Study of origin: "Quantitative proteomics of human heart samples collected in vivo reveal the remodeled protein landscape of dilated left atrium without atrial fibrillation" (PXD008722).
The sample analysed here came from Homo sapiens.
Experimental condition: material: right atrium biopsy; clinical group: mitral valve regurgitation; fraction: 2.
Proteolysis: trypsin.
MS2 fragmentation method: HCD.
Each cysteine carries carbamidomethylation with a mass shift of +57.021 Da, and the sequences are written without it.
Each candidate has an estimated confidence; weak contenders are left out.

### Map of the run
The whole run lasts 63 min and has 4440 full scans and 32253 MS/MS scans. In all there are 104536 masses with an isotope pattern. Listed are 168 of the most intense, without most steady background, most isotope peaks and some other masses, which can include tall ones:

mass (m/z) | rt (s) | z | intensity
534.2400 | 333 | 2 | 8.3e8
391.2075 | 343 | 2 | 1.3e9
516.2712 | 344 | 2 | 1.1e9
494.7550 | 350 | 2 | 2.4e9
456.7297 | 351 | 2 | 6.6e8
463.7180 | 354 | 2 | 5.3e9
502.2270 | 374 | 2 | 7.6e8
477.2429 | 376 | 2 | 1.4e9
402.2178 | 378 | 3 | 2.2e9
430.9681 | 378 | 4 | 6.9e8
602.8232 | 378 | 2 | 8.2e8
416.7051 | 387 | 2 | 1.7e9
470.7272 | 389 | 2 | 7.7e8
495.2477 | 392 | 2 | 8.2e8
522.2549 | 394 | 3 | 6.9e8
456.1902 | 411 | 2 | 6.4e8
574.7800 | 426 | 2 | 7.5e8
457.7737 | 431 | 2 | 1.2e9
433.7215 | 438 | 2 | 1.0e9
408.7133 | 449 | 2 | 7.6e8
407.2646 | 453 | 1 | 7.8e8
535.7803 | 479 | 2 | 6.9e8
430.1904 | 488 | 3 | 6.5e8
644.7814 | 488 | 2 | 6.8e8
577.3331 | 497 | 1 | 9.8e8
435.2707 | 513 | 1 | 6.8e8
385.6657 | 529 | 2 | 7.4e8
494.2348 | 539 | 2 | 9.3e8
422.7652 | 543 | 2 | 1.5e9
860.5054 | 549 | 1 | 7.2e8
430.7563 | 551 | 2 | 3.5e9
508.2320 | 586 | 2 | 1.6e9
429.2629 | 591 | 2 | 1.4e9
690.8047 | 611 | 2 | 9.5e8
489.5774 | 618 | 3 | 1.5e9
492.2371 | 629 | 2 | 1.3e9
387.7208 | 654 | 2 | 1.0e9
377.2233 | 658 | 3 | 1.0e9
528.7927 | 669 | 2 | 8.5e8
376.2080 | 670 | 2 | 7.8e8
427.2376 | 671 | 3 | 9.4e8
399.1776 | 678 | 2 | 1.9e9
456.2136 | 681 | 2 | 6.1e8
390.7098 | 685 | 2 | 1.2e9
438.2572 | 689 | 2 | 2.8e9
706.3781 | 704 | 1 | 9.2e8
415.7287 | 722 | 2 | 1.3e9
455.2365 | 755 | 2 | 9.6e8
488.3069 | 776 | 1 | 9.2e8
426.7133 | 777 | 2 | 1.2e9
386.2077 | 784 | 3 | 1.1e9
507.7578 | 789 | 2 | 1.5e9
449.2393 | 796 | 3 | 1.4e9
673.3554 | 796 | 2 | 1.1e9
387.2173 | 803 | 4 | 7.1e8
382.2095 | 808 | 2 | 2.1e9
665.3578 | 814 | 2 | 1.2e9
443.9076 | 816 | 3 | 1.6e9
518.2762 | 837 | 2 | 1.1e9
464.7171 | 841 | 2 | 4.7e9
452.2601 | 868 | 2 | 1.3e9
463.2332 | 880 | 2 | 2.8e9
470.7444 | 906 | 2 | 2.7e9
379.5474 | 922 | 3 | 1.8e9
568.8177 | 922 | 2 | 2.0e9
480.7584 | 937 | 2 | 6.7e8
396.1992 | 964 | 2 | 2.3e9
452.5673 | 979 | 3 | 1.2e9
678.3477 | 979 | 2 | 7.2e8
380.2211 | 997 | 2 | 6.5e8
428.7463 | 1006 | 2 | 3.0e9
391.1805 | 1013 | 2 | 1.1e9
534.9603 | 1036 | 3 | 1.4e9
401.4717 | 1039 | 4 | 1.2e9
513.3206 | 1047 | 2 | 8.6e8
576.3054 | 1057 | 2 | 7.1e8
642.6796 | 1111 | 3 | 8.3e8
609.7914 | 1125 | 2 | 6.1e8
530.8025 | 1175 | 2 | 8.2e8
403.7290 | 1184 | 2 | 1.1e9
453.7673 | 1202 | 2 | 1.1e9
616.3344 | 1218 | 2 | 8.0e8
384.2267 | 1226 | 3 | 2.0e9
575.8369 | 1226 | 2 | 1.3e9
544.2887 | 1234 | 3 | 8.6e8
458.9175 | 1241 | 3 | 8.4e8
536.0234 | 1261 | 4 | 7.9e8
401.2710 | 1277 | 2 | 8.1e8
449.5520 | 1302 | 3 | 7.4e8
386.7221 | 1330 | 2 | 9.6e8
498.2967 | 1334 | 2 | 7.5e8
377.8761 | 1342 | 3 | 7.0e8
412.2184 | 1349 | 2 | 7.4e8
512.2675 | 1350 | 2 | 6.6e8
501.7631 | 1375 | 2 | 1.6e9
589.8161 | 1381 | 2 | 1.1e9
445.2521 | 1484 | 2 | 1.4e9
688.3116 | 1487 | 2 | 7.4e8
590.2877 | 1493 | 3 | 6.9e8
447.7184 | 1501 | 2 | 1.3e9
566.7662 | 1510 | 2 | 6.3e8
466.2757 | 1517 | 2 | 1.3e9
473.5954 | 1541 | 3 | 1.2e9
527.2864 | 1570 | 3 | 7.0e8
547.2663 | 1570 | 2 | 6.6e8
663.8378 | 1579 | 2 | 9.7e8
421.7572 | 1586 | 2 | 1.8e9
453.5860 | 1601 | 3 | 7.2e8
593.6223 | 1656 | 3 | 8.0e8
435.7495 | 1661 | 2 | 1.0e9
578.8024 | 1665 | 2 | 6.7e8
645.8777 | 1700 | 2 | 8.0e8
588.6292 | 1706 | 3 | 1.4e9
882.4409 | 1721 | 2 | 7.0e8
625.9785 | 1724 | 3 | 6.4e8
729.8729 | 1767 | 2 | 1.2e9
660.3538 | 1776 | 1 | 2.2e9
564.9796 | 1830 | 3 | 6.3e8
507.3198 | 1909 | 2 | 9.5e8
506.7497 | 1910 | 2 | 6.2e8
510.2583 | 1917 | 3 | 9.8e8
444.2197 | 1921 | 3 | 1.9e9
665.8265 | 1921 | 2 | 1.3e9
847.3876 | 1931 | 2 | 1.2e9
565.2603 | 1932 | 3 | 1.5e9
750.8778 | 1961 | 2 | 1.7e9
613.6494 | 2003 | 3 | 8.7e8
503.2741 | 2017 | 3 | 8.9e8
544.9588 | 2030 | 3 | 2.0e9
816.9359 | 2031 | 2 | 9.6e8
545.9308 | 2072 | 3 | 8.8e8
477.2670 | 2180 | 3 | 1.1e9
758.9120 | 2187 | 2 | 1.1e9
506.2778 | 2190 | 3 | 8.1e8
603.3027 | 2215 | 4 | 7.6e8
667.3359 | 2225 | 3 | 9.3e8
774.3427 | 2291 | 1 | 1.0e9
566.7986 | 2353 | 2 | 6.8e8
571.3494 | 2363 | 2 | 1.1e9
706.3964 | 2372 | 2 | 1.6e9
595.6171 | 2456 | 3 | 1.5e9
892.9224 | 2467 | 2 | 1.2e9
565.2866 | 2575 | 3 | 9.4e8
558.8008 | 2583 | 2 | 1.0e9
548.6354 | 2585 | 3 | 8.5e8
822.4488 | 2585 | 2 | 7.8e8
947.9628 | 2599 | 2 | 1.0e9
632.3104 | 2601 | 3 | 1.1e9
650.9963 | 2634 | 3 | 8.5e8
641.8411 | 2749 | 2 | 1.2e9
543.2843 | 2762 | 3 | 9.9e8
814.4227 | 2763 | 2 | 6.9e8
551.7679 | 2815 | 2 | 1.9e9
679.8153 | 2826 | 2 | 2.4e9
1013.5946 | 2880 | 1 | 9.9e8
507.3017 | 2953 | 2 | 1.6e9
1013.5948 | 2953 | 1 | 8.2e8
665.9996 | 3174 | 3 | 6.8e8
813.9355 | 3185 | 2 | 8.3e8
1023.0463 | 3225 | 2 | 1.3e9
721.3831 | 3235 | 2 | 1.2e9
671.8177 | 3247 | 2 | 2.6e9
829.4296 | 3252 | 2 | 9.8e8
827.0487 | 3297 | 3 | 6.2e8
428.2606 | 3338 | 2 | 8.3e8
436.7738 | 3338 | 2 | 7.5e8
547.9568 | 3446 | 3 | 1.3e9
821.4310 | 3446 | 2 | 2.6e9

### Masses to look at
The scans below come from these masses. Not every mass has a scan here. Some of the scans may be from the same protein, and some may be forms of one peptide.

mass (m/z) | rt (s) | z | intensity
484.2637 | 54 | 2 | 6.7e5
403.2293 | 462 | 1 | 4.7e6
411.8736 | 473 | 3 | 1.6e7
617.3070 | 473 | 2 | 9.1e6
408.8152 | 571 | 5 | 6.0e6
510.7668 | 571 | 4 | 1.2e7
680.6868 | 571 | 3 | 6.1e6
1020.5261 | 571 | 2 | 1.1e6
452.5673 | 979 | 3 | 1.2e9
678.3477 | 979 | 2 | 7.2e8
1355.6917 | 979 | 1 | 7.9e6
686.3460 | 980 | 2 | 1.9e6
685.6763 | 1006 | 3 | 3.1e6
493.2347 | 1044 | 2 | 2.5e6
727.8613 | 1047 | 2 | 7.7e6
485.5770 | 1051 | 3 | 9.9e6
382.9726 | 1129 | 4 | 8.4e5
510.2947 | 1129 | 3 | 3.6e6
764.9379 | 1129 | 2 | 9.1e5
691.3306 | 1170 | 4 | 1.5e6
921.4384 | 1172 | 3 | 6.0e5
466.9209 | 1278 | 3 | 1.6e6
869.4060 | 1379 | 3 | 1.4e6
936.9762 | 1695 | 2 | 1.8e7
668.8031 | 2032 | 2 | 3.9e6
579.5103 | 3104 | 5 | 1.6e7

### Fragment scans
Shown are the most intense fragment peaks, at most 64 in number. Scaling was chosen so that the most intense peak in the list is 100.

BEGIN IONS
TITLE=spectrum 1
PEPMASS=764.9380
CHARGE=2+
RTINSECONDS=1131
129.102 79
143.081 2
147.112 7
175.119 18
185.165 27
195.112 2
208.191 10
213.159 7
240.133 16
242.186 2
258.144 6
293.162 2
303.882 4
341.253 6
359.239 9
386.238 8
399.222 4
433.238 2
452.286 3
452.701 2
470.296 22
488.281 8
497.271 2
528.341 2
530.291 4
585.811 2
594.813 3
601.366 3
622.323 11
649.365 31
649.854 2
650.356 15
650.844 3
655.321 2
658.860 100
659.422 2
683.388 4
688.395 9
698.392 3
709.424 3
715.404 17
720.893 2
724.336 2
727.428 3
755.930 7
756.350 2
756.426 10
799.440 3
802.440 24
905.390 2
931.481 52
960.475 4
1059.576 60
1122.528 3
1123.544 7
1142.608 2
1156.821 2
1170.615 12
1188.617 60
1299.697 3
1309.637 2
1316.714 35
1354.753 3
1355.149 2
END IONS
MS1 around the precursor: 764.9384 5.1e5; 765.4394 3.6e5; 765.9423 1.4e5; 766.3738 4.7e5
Match: VIKEKENSLEAIR
Confidence: confident, 99%
Source protein: CAP-Gly domain-containing linker protein 1 (CLIP1, P30622)
Ions assigned: {"y1": 175.119, "a2": 185.165, "b2": 213.159, "internal-KE-H2O": 240.133, "internal-IK": 242.186, "internal-KE": 258.144, "b3": 341.253, "y3": 359.239, "internal-KEK": 386.238, "b4-H2O": 452.286, "b4": 470.296, "y4": 488.281, "y9++": 530.291, "y10++": 594.813, "y5": 601.366, "y11-H2O++": 649.854, "y11++": 658.860, "y6": 688.395, "b6-H2O": 709.424, "y12++": 715.404, "b6": 727.428, "prec-H2O++": 755.930, "prec-NH3++": 756.426, "y7": 802.440, "y8": 931.481, "y9": 1059.576, "y10": 1188.617, "y11-NH3": 1299.697, "y11": 1316.714, "b12": 1354.753}

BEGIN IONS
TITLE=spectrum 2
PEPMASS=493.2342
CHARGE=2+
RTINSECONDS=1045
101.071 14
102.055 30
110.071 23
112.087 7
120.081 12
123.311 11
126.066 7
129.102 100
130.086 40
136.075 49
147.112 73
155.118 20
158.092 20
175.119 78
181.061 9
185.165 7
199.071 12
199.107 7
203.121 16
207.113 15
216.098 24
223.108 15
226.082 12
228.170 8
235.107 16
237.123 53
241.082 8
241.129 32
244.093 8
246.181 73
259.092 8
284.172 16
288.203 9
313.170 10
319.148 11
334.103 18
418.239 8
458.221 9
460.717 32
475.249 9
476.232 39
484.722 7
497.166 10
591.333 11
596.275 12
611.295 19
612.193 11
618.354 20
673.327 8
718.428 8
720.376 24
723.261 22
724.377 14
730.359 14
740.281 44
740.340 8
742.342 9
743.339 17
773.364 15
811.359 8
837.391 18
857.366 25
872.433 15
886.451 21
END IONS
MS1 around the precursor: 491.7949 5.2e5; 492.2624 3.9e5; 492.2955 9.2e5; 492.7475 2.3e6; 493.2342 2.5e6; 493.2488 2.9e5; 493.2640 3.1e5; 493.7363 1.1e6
Match: KDW(diox)YDVK
Confidence: fairly confident, 85%
Could also be: other (doubtful, 15%)
Source protein: Small ribosomal subunit protein eS1 (RPS3A, P61247)
Ions assigned: {"y1-H2O": 129.102, "y1-NH3": 130.086, "Y immonium": 136.075, "y1": 147.112, "y2-H2O": 228.170, "y2": 246.181, "prec-NH3++": 484.722, "internal-DW(diox)Y": 497.166, "internal-DW(diox)YD": 612.193, "b5-NH3": 723.261, "b5": 740.281, "y5": 742.342, "y6": 857.366}

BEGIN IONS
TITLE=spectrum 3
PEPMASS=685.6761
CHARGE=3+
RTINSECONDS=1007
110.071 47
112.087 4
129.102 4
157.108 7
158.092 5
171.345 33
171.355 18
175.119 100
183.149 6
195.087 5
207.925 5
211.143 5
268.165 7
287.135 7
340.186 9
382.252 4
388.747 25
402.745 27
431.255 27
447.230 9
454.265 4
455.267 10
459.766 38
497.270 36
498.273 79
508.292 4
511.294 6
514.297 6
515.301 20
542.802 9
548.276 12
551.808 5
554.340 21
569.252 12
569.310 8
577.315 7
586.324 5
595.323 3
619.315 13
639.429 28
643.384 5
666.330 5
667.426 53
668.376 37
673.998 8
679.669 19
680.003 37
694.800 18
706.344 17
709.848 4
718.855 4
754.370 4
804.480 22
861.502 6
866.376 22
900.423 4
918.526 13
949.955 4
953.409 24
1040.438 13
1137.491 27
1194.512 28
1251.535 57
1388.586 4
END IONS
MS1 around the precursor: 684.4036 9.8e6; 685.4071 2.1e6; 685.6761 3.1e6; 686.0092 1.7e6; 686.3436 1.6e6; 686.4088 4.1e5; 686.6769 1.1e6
Match: RVLGQLHGGPSSCSATGTNR
Confidence: confident, 99%
Source protein: Protease 1 (P15636, Achromobacter lyticus), a common contaminant
Ions assigned: {"H immonium": 110.071, "R-NH3 immonium": 112.087, "y1-H2O": 157.108, "y1-NH3": 158.092, "y1": 175.119, "internal-HG": 195.087, "b7++": 402.745, "b8++": 431.255, "y4": 447.230, "b9++": 459.766, "b10++": 508.292, "b11-H2O++": 542.802, "y5": 548.276, "b11++": 551.808, "b5": 554.340, "y11++": 569.252, "b12-H2O++": 586.324, "b12++": 595.323, "y6": 619.315, "a6": 639.429, "b13-H2O++": 666.330, "b6": 667.426, "prec-H2O+++": 679.669, "prec-NH3+++": 680.003, "y14++": 694.800, "y7": 706.344, "b14-H2O++": 709.848, "b14++": 718.855, "b15++": 754.370, "b7": 804.480, "b8": 861.502, "y8": 866.376, "y18++": 900.423, "b9": 918.526, "y19++": 949.955, "y9": 953.409, "y10": 1040.438, "y11": 1137.491, "y12": 1194.512, "y13": 1251.535, "y14": 1388.586}

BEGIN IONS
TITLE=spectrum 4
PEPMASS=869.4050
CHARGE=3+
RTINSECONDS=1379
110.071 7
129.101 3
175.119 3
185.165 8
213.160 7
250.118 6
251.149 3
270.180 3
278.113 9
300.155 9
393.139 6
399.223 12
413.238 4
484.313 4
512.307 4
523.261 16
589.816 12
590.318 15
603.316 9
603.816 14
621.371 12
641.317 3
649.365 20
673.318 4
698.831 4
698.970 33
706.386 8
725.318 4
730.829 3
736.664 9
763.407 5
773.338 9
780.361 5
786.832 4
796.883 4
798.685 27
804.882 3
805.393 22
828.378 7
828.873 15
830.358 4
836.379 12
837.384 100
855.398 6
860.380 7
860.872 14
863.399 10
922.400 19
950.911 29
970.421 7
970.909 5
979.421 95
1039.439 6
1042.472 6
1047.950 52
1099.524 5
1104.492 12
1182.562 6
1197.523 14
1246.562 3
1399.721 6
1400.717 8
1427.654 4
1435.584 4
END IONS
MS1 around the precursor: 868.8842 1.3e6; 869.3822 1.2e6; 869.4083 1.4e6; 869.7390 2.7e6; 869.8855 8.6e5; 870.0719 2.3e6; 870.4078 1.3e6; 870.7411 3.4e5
Match: VLGQ(deam)LHGGPSSCSATGTNRSDQYGR
Confidence: confident, 99%
Source protein: Protease 1 (P15636, Achromobacter lyticus), a common contaminant
Ions assigned: {"H immonium": 110.071, "y1": 175.119, "a2": 185.165, "b2": 213.160, "internal-LH": 251.149, "b3": 270.180, "internal-LGQ(deam)": 300.155, "b4": 399.223, "internal-LGQ(deam)L": 413.238, "a5": 484.313, "b5": 512.307, "y4": 523.261, "a6": 621.371, "b6": 649.365, "b7": 706.386, "y6": 725.318, "b8": 763.407, "y23+++": 798.685, "y15++": 830.358, "y24+++": 836.379, "b18++": 863.399, "y17++": 922.400, "y18++": 950.911, "y19-H2O++": 970.421, "y19-NH3++": 970.909, "y19++": 979.421, "y20-NH3++": 1039.439, "b21++": 1042.472, "y20++": 1047.950, "y21++": 1104.492, "y23++": 1197.523}

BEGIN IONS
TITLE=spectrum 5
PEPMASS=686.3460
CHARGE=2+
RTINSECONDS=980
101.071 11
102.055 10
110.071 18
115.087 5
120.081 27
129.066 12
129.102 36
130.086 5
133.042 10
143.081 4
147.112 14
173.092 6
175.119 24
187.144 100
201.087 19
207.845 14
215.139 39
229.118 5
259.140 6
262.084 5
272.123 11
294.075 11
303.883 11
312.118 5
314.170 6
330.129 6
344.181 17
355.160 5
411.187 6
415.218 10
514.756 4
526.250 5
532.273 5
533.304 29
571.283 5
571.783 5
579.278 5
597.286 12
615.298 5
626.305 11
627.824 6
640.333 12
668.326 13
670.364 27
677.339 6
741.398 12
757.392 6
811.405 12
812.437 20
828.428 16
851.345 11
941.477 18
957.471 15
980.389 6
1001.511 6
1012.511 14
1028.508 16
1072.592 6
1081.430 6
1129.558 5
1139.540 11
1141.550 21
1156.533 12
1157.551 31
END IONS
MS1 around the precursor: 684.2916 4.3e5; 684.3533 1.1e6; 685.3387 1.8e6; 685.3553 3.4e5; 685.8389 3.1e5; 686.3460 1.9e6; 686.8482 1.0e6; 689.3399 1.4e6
Match: TIEAEAAH(ox)GTVTR
Confidence: tentative, 40%
Could also be: other (tentative, 60%)
Source protein: Isocitrate dehydrogenase [NADP], mitochondrial (IDH2, P48735), if the peptide is right
Ions assigned: {"E immonium": 102.055, "H immonium": 110.071, "internal-AA-CO": 115.087, "internal-AA": 143.081, "internal-EA-CO": 173.092, "y1": 175.119, "a2": 187.144, "internal-EA": 201.087, "b2": 215.139, "y2-NH3": 259.140, "internal-AEA": 272.123, "internal-EAE-H2O": 312.118, "internal-IEA": 314.170, "internal-EAE": 330.129, "b3": 344.181, "b8-H2O++": 411.187, "b4": 415.218, "y10++": 514.756, "b5-H2O": 526.250, "y5": 533.304, "y11++": 579.278, "b6-H2O": 597.286, "b6": 615.298, "b7-H2O": 668.326, "prec-H2O++": 677.339, "y7": 757.392, "y8-NH3": 811.405, "y8": 828.428, "y9": 957.471, "y10": 1028.508, "y11-H2O": 1139.540, "y11": 1157.551}

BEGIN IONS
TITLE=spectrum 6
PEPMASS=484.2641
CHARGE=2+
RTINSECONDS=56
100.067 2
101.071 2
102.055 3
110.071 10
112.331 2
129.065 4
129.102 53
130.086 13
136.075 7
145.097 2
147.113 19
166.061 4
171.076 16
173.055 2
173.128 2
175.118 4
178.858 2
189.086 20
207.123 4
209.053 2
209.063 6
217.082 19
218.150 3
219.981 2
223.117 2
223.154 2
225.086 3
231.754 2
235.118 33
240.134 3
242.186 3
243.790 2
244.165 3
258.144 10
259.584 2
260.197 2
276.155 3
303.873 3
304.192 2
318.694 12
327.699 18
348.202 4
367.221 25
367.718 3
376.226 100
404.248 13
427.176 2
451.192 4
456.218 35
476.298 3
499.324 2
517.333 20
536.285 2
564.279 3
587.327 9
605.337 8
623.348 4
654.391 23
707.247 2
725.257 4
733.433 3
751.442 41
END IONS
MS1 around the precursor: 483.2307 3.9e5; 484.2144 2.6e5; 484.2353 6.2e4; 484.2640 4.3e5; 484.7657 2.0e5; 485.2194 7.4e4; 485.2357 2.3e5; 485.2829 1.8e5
Match: TDPHIKEK
Confidence: confident, 99%
Source protein: Armadillo repeat-containing X-linked protein 2 (ARMCX2, Q7L311)
Ions assigned: {"E immonium": 102.055, "H immonium": 110.071, "y1-H2O": 129.102, "y1-NH3": 130.086, "y1": 147.113, "a2": 189.086, "internal-PH-CO": 207.123, "b2": 217.082, "internal-PH": 235.118, "internal-IK": 242.186, "y2-H2O": 258.144, "y2": 276.155, "y5-H2O++": 318.694, "y5++": 327.699, "internal-PHI": 348.202, "y6-H2O++": 367.221, "y6++": 376.226, "y3": 404.248, "b4": 451.192, "internal-PHIK": 476.298, "y4-H2O": 499.324, "y4": 517.333, "b5": 564.279, "internal-PHIKE": 605.337, "y5": 654.391, "y6-H2O": 733.433, "y6": 751.442}

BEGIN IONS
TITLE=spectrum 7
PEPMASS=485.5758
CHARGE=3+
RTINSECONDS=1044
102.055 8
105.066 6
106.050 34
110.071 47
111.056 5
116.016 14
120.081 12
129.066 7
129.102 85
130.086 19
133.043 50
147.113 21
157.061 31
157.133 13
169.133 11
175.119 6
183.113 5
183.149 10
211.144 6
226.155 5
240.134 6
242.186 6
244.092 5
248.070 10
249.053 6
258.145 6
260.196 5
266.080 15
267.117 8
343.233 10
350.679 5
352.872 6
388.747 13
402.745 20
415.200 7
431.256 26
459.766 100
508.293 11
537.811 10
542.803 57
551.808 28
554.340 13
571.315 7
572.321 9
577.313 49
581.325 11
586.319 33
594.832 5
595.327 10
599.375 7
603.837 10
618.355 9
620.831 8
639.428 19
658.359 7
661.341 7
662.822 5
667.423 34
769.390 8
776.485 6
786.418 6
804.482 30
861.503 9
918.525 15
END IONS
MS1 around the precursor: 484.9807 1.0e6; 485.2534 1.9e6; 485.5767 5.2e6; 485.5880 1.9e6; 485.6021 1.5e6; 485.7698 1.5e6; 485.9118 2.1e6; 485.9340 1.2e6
Relative to scan 3, this peptide measures about 600.30 Da lighter. The peaks in common include scan 3's b7++, b8, b8++, b9, b9++, b10++, b11++ and b12++. Moved by the same mass: that scan's y8 to 266.080 (y2 here).
Match: RVLGQLHGGPSSCS
Confidence: confident, 99%
Source protein: Protease 1 (P15636, Achromobacter lyticus), a common contaminant
Ions assigned: {"y1": 106.050, "H immonium": 110.071, "b2-NH3++": 120.081, "C(cam) immonium": 133.043, "y2-H2O": 248.070, "y2": 266.080, "b7++": 402.745, "b8++": 431.256, "b9++": 459.766, "b10++": 508.293, "b11-H2O++": 542.803, "b11++": 551.808, "b5": 554.340, "b12-H2O++": 586.319, "b12++": 595.327, "a6": 639.428, "b6": 667.423, "a7": 776.485, "b7": 804.482, "b8": 861.503, "b9": 918.525}

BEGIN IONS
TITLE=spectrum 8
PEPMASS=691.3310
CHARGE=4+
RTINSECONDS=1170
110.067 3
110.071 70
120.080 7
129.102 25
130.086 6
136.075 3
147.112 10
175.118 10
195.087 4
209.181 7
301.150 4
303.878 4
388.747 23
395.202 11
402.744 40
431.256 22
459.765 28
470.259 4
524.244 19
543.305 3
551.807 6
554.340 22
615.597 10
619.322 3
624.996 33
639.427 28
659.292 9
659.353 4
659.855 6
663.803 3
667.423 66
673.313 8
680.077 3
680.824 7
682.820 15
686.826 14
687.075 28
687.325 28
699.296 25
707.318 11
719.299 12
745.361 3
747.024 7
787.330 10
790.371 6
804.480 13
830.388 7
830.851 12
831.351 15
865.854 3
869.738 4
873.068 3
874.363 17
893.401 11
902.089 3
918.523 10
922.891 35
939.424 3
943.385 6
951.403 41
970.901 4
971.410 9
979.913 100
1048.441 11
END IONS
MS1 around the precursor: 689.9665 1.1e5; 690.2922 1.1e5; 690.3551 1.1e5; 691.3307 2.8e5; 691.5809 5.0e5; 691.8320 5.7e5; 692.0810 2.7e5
Relative to scan 3, the neutral mass is about 707.29 Da heavier. The peaks in common include that scan's b6, b7, b7++, b8++, b9, b9++, b11++ and y1. Moved by the same mass, divided by the ion's charge: scan 3's y11++ to 922.891 (y17++ here), y14++ to 1048.441 (y20++ here).
Match: RVLGQLHGGPSSCSATGTNRSDQ(deam)YGR
Confidence: fairly confident, 95%
Source protein: Protease 1 (P15636, Achromobacter lyticus), a common contaminant
Ions assigned: {"H immonium": 110.071, "b2-NH3++": 120.080, "Y immonium": 136.075, "y1": 175.118, "internal-HG": 195.087, "y3": 395.202, "b7++": 402.744, "b8++": 431.256, "b9++": 459.765, "y4": 524.244, "b11++": 551.807, "b5": 554.340, "y17+++": 615.597, "a6": 639.427, "y12++": 663.803, "b6": 667.423, "prec-H2O++++": 686.826, "prec-NH3++++": 687.075, "prec-NH3++++ isotope": 687.325, "y20+++": 699.296, "y13++": 707.318, "b15-H2O++": 745.361, "b22+++": 747.024, "y14++": 787.330, "b7": 804.480, "y15++": 830.851, "y15++ isotope": 831.351, "y16-NH3++": 865.854, "y16++": 874.363, "b9": 918.523, "y17++": 922.891, "y18++": 951.403, "y19-H2O++": 970.901, "y19++": 979.913, "y20++": 1048.441}

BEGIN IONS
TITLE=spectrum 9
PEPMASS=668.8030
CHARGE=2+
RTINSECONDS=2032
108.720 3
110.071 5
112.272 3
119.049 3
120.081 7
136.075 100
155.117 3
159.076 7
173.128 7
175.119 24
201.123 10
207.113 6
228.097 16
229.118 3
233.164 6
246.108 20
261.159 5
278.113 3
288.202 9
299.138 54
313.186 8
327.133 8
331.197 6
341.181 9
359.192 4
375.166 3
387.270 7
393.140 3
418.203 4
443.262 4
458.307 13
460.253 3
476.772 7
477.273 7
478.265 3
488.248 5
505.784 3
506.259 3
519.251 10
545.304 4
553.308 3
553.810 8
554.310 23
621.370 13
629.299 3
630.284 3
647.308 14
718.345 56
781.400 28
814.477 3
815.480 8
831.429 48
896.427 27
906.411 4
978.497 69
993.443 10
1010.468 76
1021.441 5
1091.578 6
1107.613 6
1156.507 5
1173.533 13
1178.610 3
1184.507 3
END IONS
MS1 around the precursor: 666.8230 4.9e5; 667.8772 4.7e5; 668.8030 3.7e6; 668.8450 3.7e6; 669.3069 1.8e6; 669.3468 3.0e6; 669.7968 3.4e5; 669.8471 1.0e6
Match: YYNDCYAVLR
Confidence: confident, 99%
Source protein: PRKCA-binding protein (PICK1, Q9NRD5)
Ions assigned: {"Y immonium": 136.075, "y1": 175.119, "internal-YN": 278.113, "y2": 288.202, "a2": 299.138, "b2": 327.133, "y3": 387.270, "internal-YND": 393.140, "y4": 458.307, "y5": 621.370, "y6": 781.400, "y7": 896.427, "y8-NH3": 993.443, "y8": 1010.468, "y9-NH3": 1156.507, "y9": 1173.533}
Probably mixed in: TGSIFLAQTQDR [z=2] - b2 159.076, b3 246.108, b4 359.192, y3 418.203, b5 506.259, y4 519.251, y5 647.308, y6 718.345, y7 831.429, y8 978.497, y9 1091.578, y10 1178.610

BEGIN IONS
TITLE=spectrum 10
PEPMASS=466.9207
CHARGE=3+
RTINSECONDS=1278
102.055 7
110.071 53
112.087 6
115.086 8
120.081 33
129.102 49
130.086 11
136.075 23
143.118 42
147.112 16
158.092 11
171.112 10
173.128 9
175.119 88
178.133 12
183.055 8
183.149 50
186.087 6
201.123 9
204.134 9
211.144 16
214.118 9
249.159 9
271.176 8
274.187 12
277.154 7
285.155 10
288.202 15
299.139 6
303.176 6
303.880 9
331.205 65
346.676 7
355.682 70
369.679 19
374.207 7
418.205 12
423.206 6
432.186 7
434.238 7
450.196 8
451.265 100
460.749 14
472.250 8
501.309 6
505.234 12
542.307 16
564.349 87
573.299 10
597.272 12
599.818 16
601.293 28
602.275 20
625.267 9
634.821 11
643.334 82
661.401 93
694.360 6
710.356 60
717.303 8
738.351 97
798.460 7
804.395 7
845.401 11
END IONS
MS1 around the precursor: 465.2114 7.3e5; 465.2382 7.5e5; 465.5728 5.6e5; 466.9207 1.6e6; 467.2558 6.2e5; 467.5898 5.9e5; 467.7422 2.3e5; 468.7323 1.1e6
Match: LSDREHPLYLR
Confidence: confident, 99%
Source protein: Ras association domain-containing protein 3 (RASSF3, Q86WH2)
Ions assigned: {"E immonium": 102.055, "H immonium": 110.071, "R-NH3 immonium": 112.087, "Y immonium": 136.075, "y1-NH3": 158.092, "a2": 173.128, "y1": 175.119, "internal-PL-CO": 183.149, "b2": 201.123, "internal-PL": 211.144, "internal-LY-CO": 249.159, "y2-NH3": 271.176, "internal-LY": 277.154, "y2": 288.202, "y5++": 331.205, "b6++": 369.679, "internal-PLY": 374.207, "b7++": 418.205, "internal-REH": 423.206, "y3-NH3": 434.238, "y3": 451.265, "b4": 472.250, "y8++": 542.307, "y4": 564.349, "a5": 573.299, "y9++": 599.818, "b5": 601.293, "y10-NH3++": 634.821, "y10++": 643.334, "y5": 661.401, "a6": 710.356, "b6": 738.351, "y6": 798.460}

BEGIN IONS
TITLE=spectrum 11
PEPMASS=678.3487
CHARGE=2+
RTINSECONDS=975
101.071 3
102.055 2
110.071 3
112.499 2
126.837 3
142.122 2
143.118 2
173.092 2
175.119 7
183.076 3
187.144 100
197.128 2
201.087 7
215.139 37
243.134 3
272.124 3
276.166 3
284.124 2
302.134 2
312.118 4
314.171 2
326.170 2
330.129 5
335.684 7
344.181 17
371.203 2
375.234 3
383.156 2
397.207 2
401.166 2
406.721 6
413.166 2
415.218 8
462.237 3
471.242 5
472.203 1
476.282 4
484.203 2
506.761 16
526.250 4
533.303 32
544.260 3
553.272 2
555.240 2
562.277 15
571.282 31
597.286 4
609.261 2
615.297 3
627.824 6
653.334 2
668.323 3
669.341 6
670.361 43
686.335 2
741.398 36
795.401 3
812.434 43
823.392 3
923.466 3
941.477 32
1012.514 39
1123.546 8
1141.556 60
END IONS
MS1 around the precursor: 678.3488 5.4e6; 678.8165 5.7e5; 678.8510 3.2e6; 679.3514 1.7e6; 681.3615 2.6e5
Match: TIEAEAAHGTVTR
Confidence: confident, 99%
Source protein: Isocitrate dehydrogenase [NADP], mitochondrial (IDH2, P48735)
Ions assigned: {"E immonium": 102.055, "H immonium": 110.071, "internal-EA-CO": 173.092, "y1": 175.119, "internal-EA-H2O": 183.076, "a2": 187.144, "b2-H2O": 197.128, "internal-EA": 201.087, "b2": 215.139, "internal-IE": 243.134, "internal-AEA": 272.124, "y2": 276.166, "internal-EAE-H2O": 312.118, "internal-IEA": 314.171, "b3-H2O": 326.170, "internal-EAE": 330.129, "y6++": 335.684, "b3": 344.181, "y7++": 371.203, "y3": 375.234, "b4-H2O": 397.207, "internal-EAEA": 401.166, "y8++": 406.721, "b4": 415.218, "y9-H2O++": 462.237, "y9++": 471.242, "y4": 476.282, "y10++": 506.761, "b5-H2O": 526.250, "y5": 533.303, "b5": 544.260, "y11-H2O++": 562.277, "y11++": 571.282, "b6-H2O": 597.286, "b6": 615.297, "y12++": 627.824, "y6-NH3": 653.334, "b7-H2O": 668.323, "prec-H2O++": 669.341, "y6": 670.361, "b7": 686.335, "y7": 741.398, "a8": 795.401, "y8": 812.434, "b8": 823.392, "y9-H2O": 923.466, "y9": 941.477, "y10": 1012.514, "y11-H2O": 1123.546, "y11": 1141.556}

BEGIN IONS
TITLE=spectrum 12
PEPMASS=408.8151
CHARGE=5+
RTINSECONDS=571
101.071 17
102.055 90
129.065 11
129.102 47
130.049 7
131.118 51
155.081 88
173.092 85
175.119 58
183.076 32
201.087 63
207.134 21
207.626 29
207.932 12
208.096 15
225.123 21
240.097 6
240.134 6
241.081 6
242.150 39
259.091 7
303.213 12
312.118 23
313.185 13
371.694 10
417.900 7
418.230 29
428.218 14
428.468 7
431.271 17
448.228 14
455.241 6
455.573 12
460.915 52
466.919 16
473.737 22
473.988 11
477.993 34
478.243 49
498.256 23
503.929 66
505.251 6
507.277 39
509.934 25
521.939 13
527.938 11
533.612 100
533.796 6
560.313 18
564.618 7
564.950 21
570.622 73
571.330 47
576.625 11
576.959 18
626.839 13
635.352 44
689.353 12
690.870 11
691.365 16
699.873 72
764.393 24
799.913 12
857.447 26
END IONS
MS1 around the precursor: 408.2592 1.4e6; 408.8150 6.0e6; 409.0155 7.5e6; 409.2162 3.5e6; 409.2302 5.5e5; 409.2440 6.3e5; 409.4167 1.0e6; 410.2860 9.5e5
Match: LQAEAEEQKRPAEEQKR
Confidence: confident, 99%
Source protein: LIM domain only protein 7 (LMO7, Q8WWI1)
Ions assigned: {"Q immonium": 101.071, "E immonium": 102.055, "y1": 175.119, "y3-NH3++": 207.626, "b2-NH3": 225.123, "b2": 242.150, "y2": 303.213, "b3": 313.185, "y6-H2O++": 371.694, "y3": 431.271, "y11+++": 466.919, "b9-H2O++": 505.251, "y8++": 507.277, "y12+++": 509.934, "y13+++": 533.612, "y4": 560.313, "y14+++": 576.625, "y14+++ isotope": 576.959, "y10-NH3++": 626.839, "y10++": 635.352, "y5": 689.353, "y11-H2O++": 690.870, "y11-NH3++": 691.365, "y11++": 699.873, "y12++": 764.393, "y13++": 799.913, "y7": 857.447}

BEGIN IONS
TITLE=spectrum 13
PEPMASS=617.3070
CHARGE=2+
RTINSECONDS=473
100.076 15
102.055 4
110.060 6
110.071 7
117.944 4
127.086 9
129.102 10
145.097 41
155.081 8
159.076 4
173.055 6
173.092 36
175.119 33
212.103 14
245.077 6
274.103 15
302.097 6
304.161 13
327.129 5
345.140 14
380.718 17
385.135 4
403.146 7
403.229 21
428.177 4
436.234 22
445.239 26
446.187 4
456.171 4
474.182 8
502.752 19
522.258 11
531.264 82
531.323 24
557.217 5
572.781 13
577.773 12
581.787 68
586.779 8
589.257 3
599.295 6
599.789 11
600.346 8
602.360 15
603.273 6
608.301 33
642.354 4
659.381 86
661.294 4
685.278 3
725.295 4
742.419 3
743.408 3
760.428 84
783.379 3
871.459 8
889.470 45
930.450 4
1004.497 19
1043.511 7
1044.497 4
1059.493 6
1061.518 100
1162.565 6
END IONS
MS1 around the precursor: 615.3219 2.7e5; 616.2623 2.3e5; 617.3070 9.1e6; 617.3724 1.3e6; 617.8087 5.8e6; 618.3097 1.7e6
Match: ATGDETGAKVER
Confidence: confident, 99%
Source protein: Small ribosomal subunit protein eS1 (RPS3A, P61247)
Ions assigned: {"E immonium": 102.055, "a2": 145.097, "b2-H2O": 155.081, "internal-TG": 159.076, "internal-GD": 173.055, "b2": 173.092, "y1": 175.119, "b3-H2O": 212.103, "internal-DE": 245.077, "internal-TGD": 274.103, "internal-GDE": 302.097, "y2": 304.161, "b4-H2O": 327.129, "b4": 345.140, "y7++": 380.718, "internal-TGDE": 403.146, "y3": 403.229, "y8-H2O++": 436.234, "y8++": 445.239, "a5": 446.187, "b5-H2O": 456.171, "b5": 474.182, "y9++": 502.752, "y10-H2O++": 522.258, "y10++": 531.264, "y4": 531.323, "b6-H2O": 557.217, "y11-H2O++": 572.781, "y11++": 581.787, "y5": 602.360, "prec-H2O++": 608.301, "y6-NH3": 642.354, "y6": 659.381, "b8-H2O": 685.278, "y7-H2O": 742.419, "y7-NH3": 743.408, "y7": 760.428, "y8-H2O": 871.459, "y8": 889.470, "b10": 930.450, "y9": 1004.497, "y10-H2O": 1043.511, "y10-NH3": 1044.497, "b11": 1059.493, "y10": 1061.518, "y11": 1162.565}

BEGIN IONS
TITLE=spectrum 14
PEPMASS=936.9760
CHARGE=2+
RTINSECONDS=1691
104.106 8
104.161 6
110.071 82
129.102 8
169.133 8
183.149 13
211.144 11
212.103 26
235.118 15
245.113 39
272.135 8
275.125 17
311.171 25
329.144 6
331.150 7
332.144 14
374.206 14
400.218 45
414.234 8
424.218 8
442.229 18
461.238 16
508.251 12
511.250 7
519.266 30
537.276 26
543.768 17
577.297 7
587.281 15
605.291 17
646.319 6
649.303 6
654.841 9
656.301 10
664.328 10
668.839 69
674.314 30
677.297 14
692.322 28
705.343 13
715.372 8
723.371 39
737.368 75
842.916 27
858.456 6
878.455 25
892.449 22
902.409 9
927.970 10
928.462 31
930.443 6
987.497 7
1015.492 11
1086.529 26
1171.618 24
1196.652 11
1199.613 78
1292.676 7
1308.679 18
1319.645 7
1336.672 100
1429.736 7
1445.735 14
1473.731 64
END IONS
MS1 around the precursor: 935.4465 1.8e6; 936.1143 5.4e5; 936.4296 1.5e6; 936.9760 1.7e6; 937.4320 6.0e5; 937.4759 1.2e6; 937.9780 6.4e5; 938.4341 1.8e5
Match: RDNQYPGAIAIHHPNVA
Confidence: tentative, 45%
Could also be: RDQNYPGAIAIHHPNVA (doubtful, 30%); other (doubtful, 25%)
Two adjacent residues could be the other way round.
Ions assigned under the best match: {"H immonium": 110.071, "internal-PN": 212.103, "internal-HP": 235.118, "b2": 272.135, "internal-HH": 275.125, "internal-PNV": 311.171, "y4": 400.218, "b9++": 508.251, "y5": 537.276, "b10++": 543.768, "a5": 649.303, "b12++": 668.839, "b5": 677.297, "b13++": 737.368, "b15++": 842.916, "y8": 858.456, "b16++": 892.449, "b8": 902.409, "prec-H2O++": 927.970, "prec-NH3++": 928.462, "a9": 987.497, "b9": 1015.492, "b10": 1086.529, "a11": 1171.618, "y12": 1196.652, "b11": 1199.613, "a12": 1308.679, "b12-NH3": 1319.645, "b12": 1336.672, "a13": 1445.735, "b13": 1473.731}

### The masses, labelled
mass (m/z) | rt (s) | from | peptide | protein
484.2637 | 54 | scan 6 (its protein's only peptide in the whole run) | TDPHIKEK | ARMCX2 (rests on one peptide)
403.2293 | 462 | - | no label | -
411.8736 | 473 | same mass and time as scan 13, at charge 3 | ATGDETGAKVER | RPS3A
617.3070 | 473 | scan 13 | ATGDETGAKVER | RPS3A
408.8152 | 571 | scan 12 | LQAEAEEQKRPAEEQKR | LMO7
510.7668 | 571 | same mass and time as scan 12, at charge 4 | LQAEAEEQKRPAEEQKR | LMO7
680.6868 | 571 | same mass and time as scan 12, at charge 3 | LQAEAEEQKRPAEEQKR | LMO7
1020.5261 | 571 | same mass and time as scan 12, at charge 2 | LQAEAEEQKRPAEEQKR | LMO7
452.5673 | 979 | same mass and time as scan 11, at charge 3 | TIEAEAAHGTVTR | IDH2
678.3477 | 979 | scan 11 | TIEAEAAHGTVTR | IDH2
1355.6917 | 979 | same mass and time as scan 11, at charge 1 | TIEAEAAHGTVTR | IDH2
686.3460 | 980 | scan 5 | TIEAEAAH(ox)GTVTR (only a guess) | IDH2, if the peptide is right
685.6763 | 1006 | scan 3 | RVLGQLHGGPSSCSATGTNR | Protease 1 (P15636) of Achromobacter lyticus, a contaminant
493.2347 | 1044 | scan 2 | KDW(diox)YDVK | RPS3A
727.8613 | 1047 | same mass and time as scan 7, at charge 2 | RVLGQLHGGPSSCS | Protease 1 (P15636) of Achromobacter lyticus, a contaminant
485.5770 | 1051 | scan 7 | RVLGQLHGGPSSCS | Protease 1 (P15636) of Achromobacter lyticus, a contaminant
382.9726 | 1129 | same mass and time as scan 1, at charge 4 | VIKEKENSLEAIR | CLIP1
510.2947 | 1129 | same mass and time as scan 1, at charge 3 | VIKEKENSLEAIR | CLIP1
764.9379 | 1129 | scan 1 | VIKEKENSLEAIR | CLIP1
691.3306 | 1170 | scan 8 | RVLGQLHGGPSSCSATGTNRSDQ(deam)YGR | Protease 1 (P15636) of Achromobacter lyticus, a contaminant
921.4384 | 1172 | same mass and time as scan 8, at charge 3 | RVLGQLHGGPSSCSATGTNRSDQ(deam)YGR | Protease 1 (P15636) of Achromobacter lyticus, a contaminant
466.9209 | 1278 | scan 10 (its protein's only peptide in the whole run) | LSDREHPLYLR | RASSF3 (rests on one peptide)
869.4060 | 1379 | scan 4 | VLGQ(deam)LHGGPSSCSATGTNRSDQYGR | Protease 1 (P15636) of Achromobacter lyticus, a contaminant
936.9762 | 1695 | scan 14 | RDNQYPGAIAIHHPNVA (only a guess) | -
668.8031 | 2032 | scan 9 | YYNDCYAVLR | PICK1
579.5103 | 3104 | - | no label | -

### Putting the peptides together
- Scans 2 and 13: 2 peptides of Small ribosomal subunit protein eS1 (RPS3A, P61247). These scans cover residues 28-34 and 241-252 of its 264 residues.
- Scans 3, 4, 7 and 8: 4 peptides of Protease 1 (P15636, Achromobacter lyticus), a common contaminant. These scans cover residues 409-434 of its 653 residues.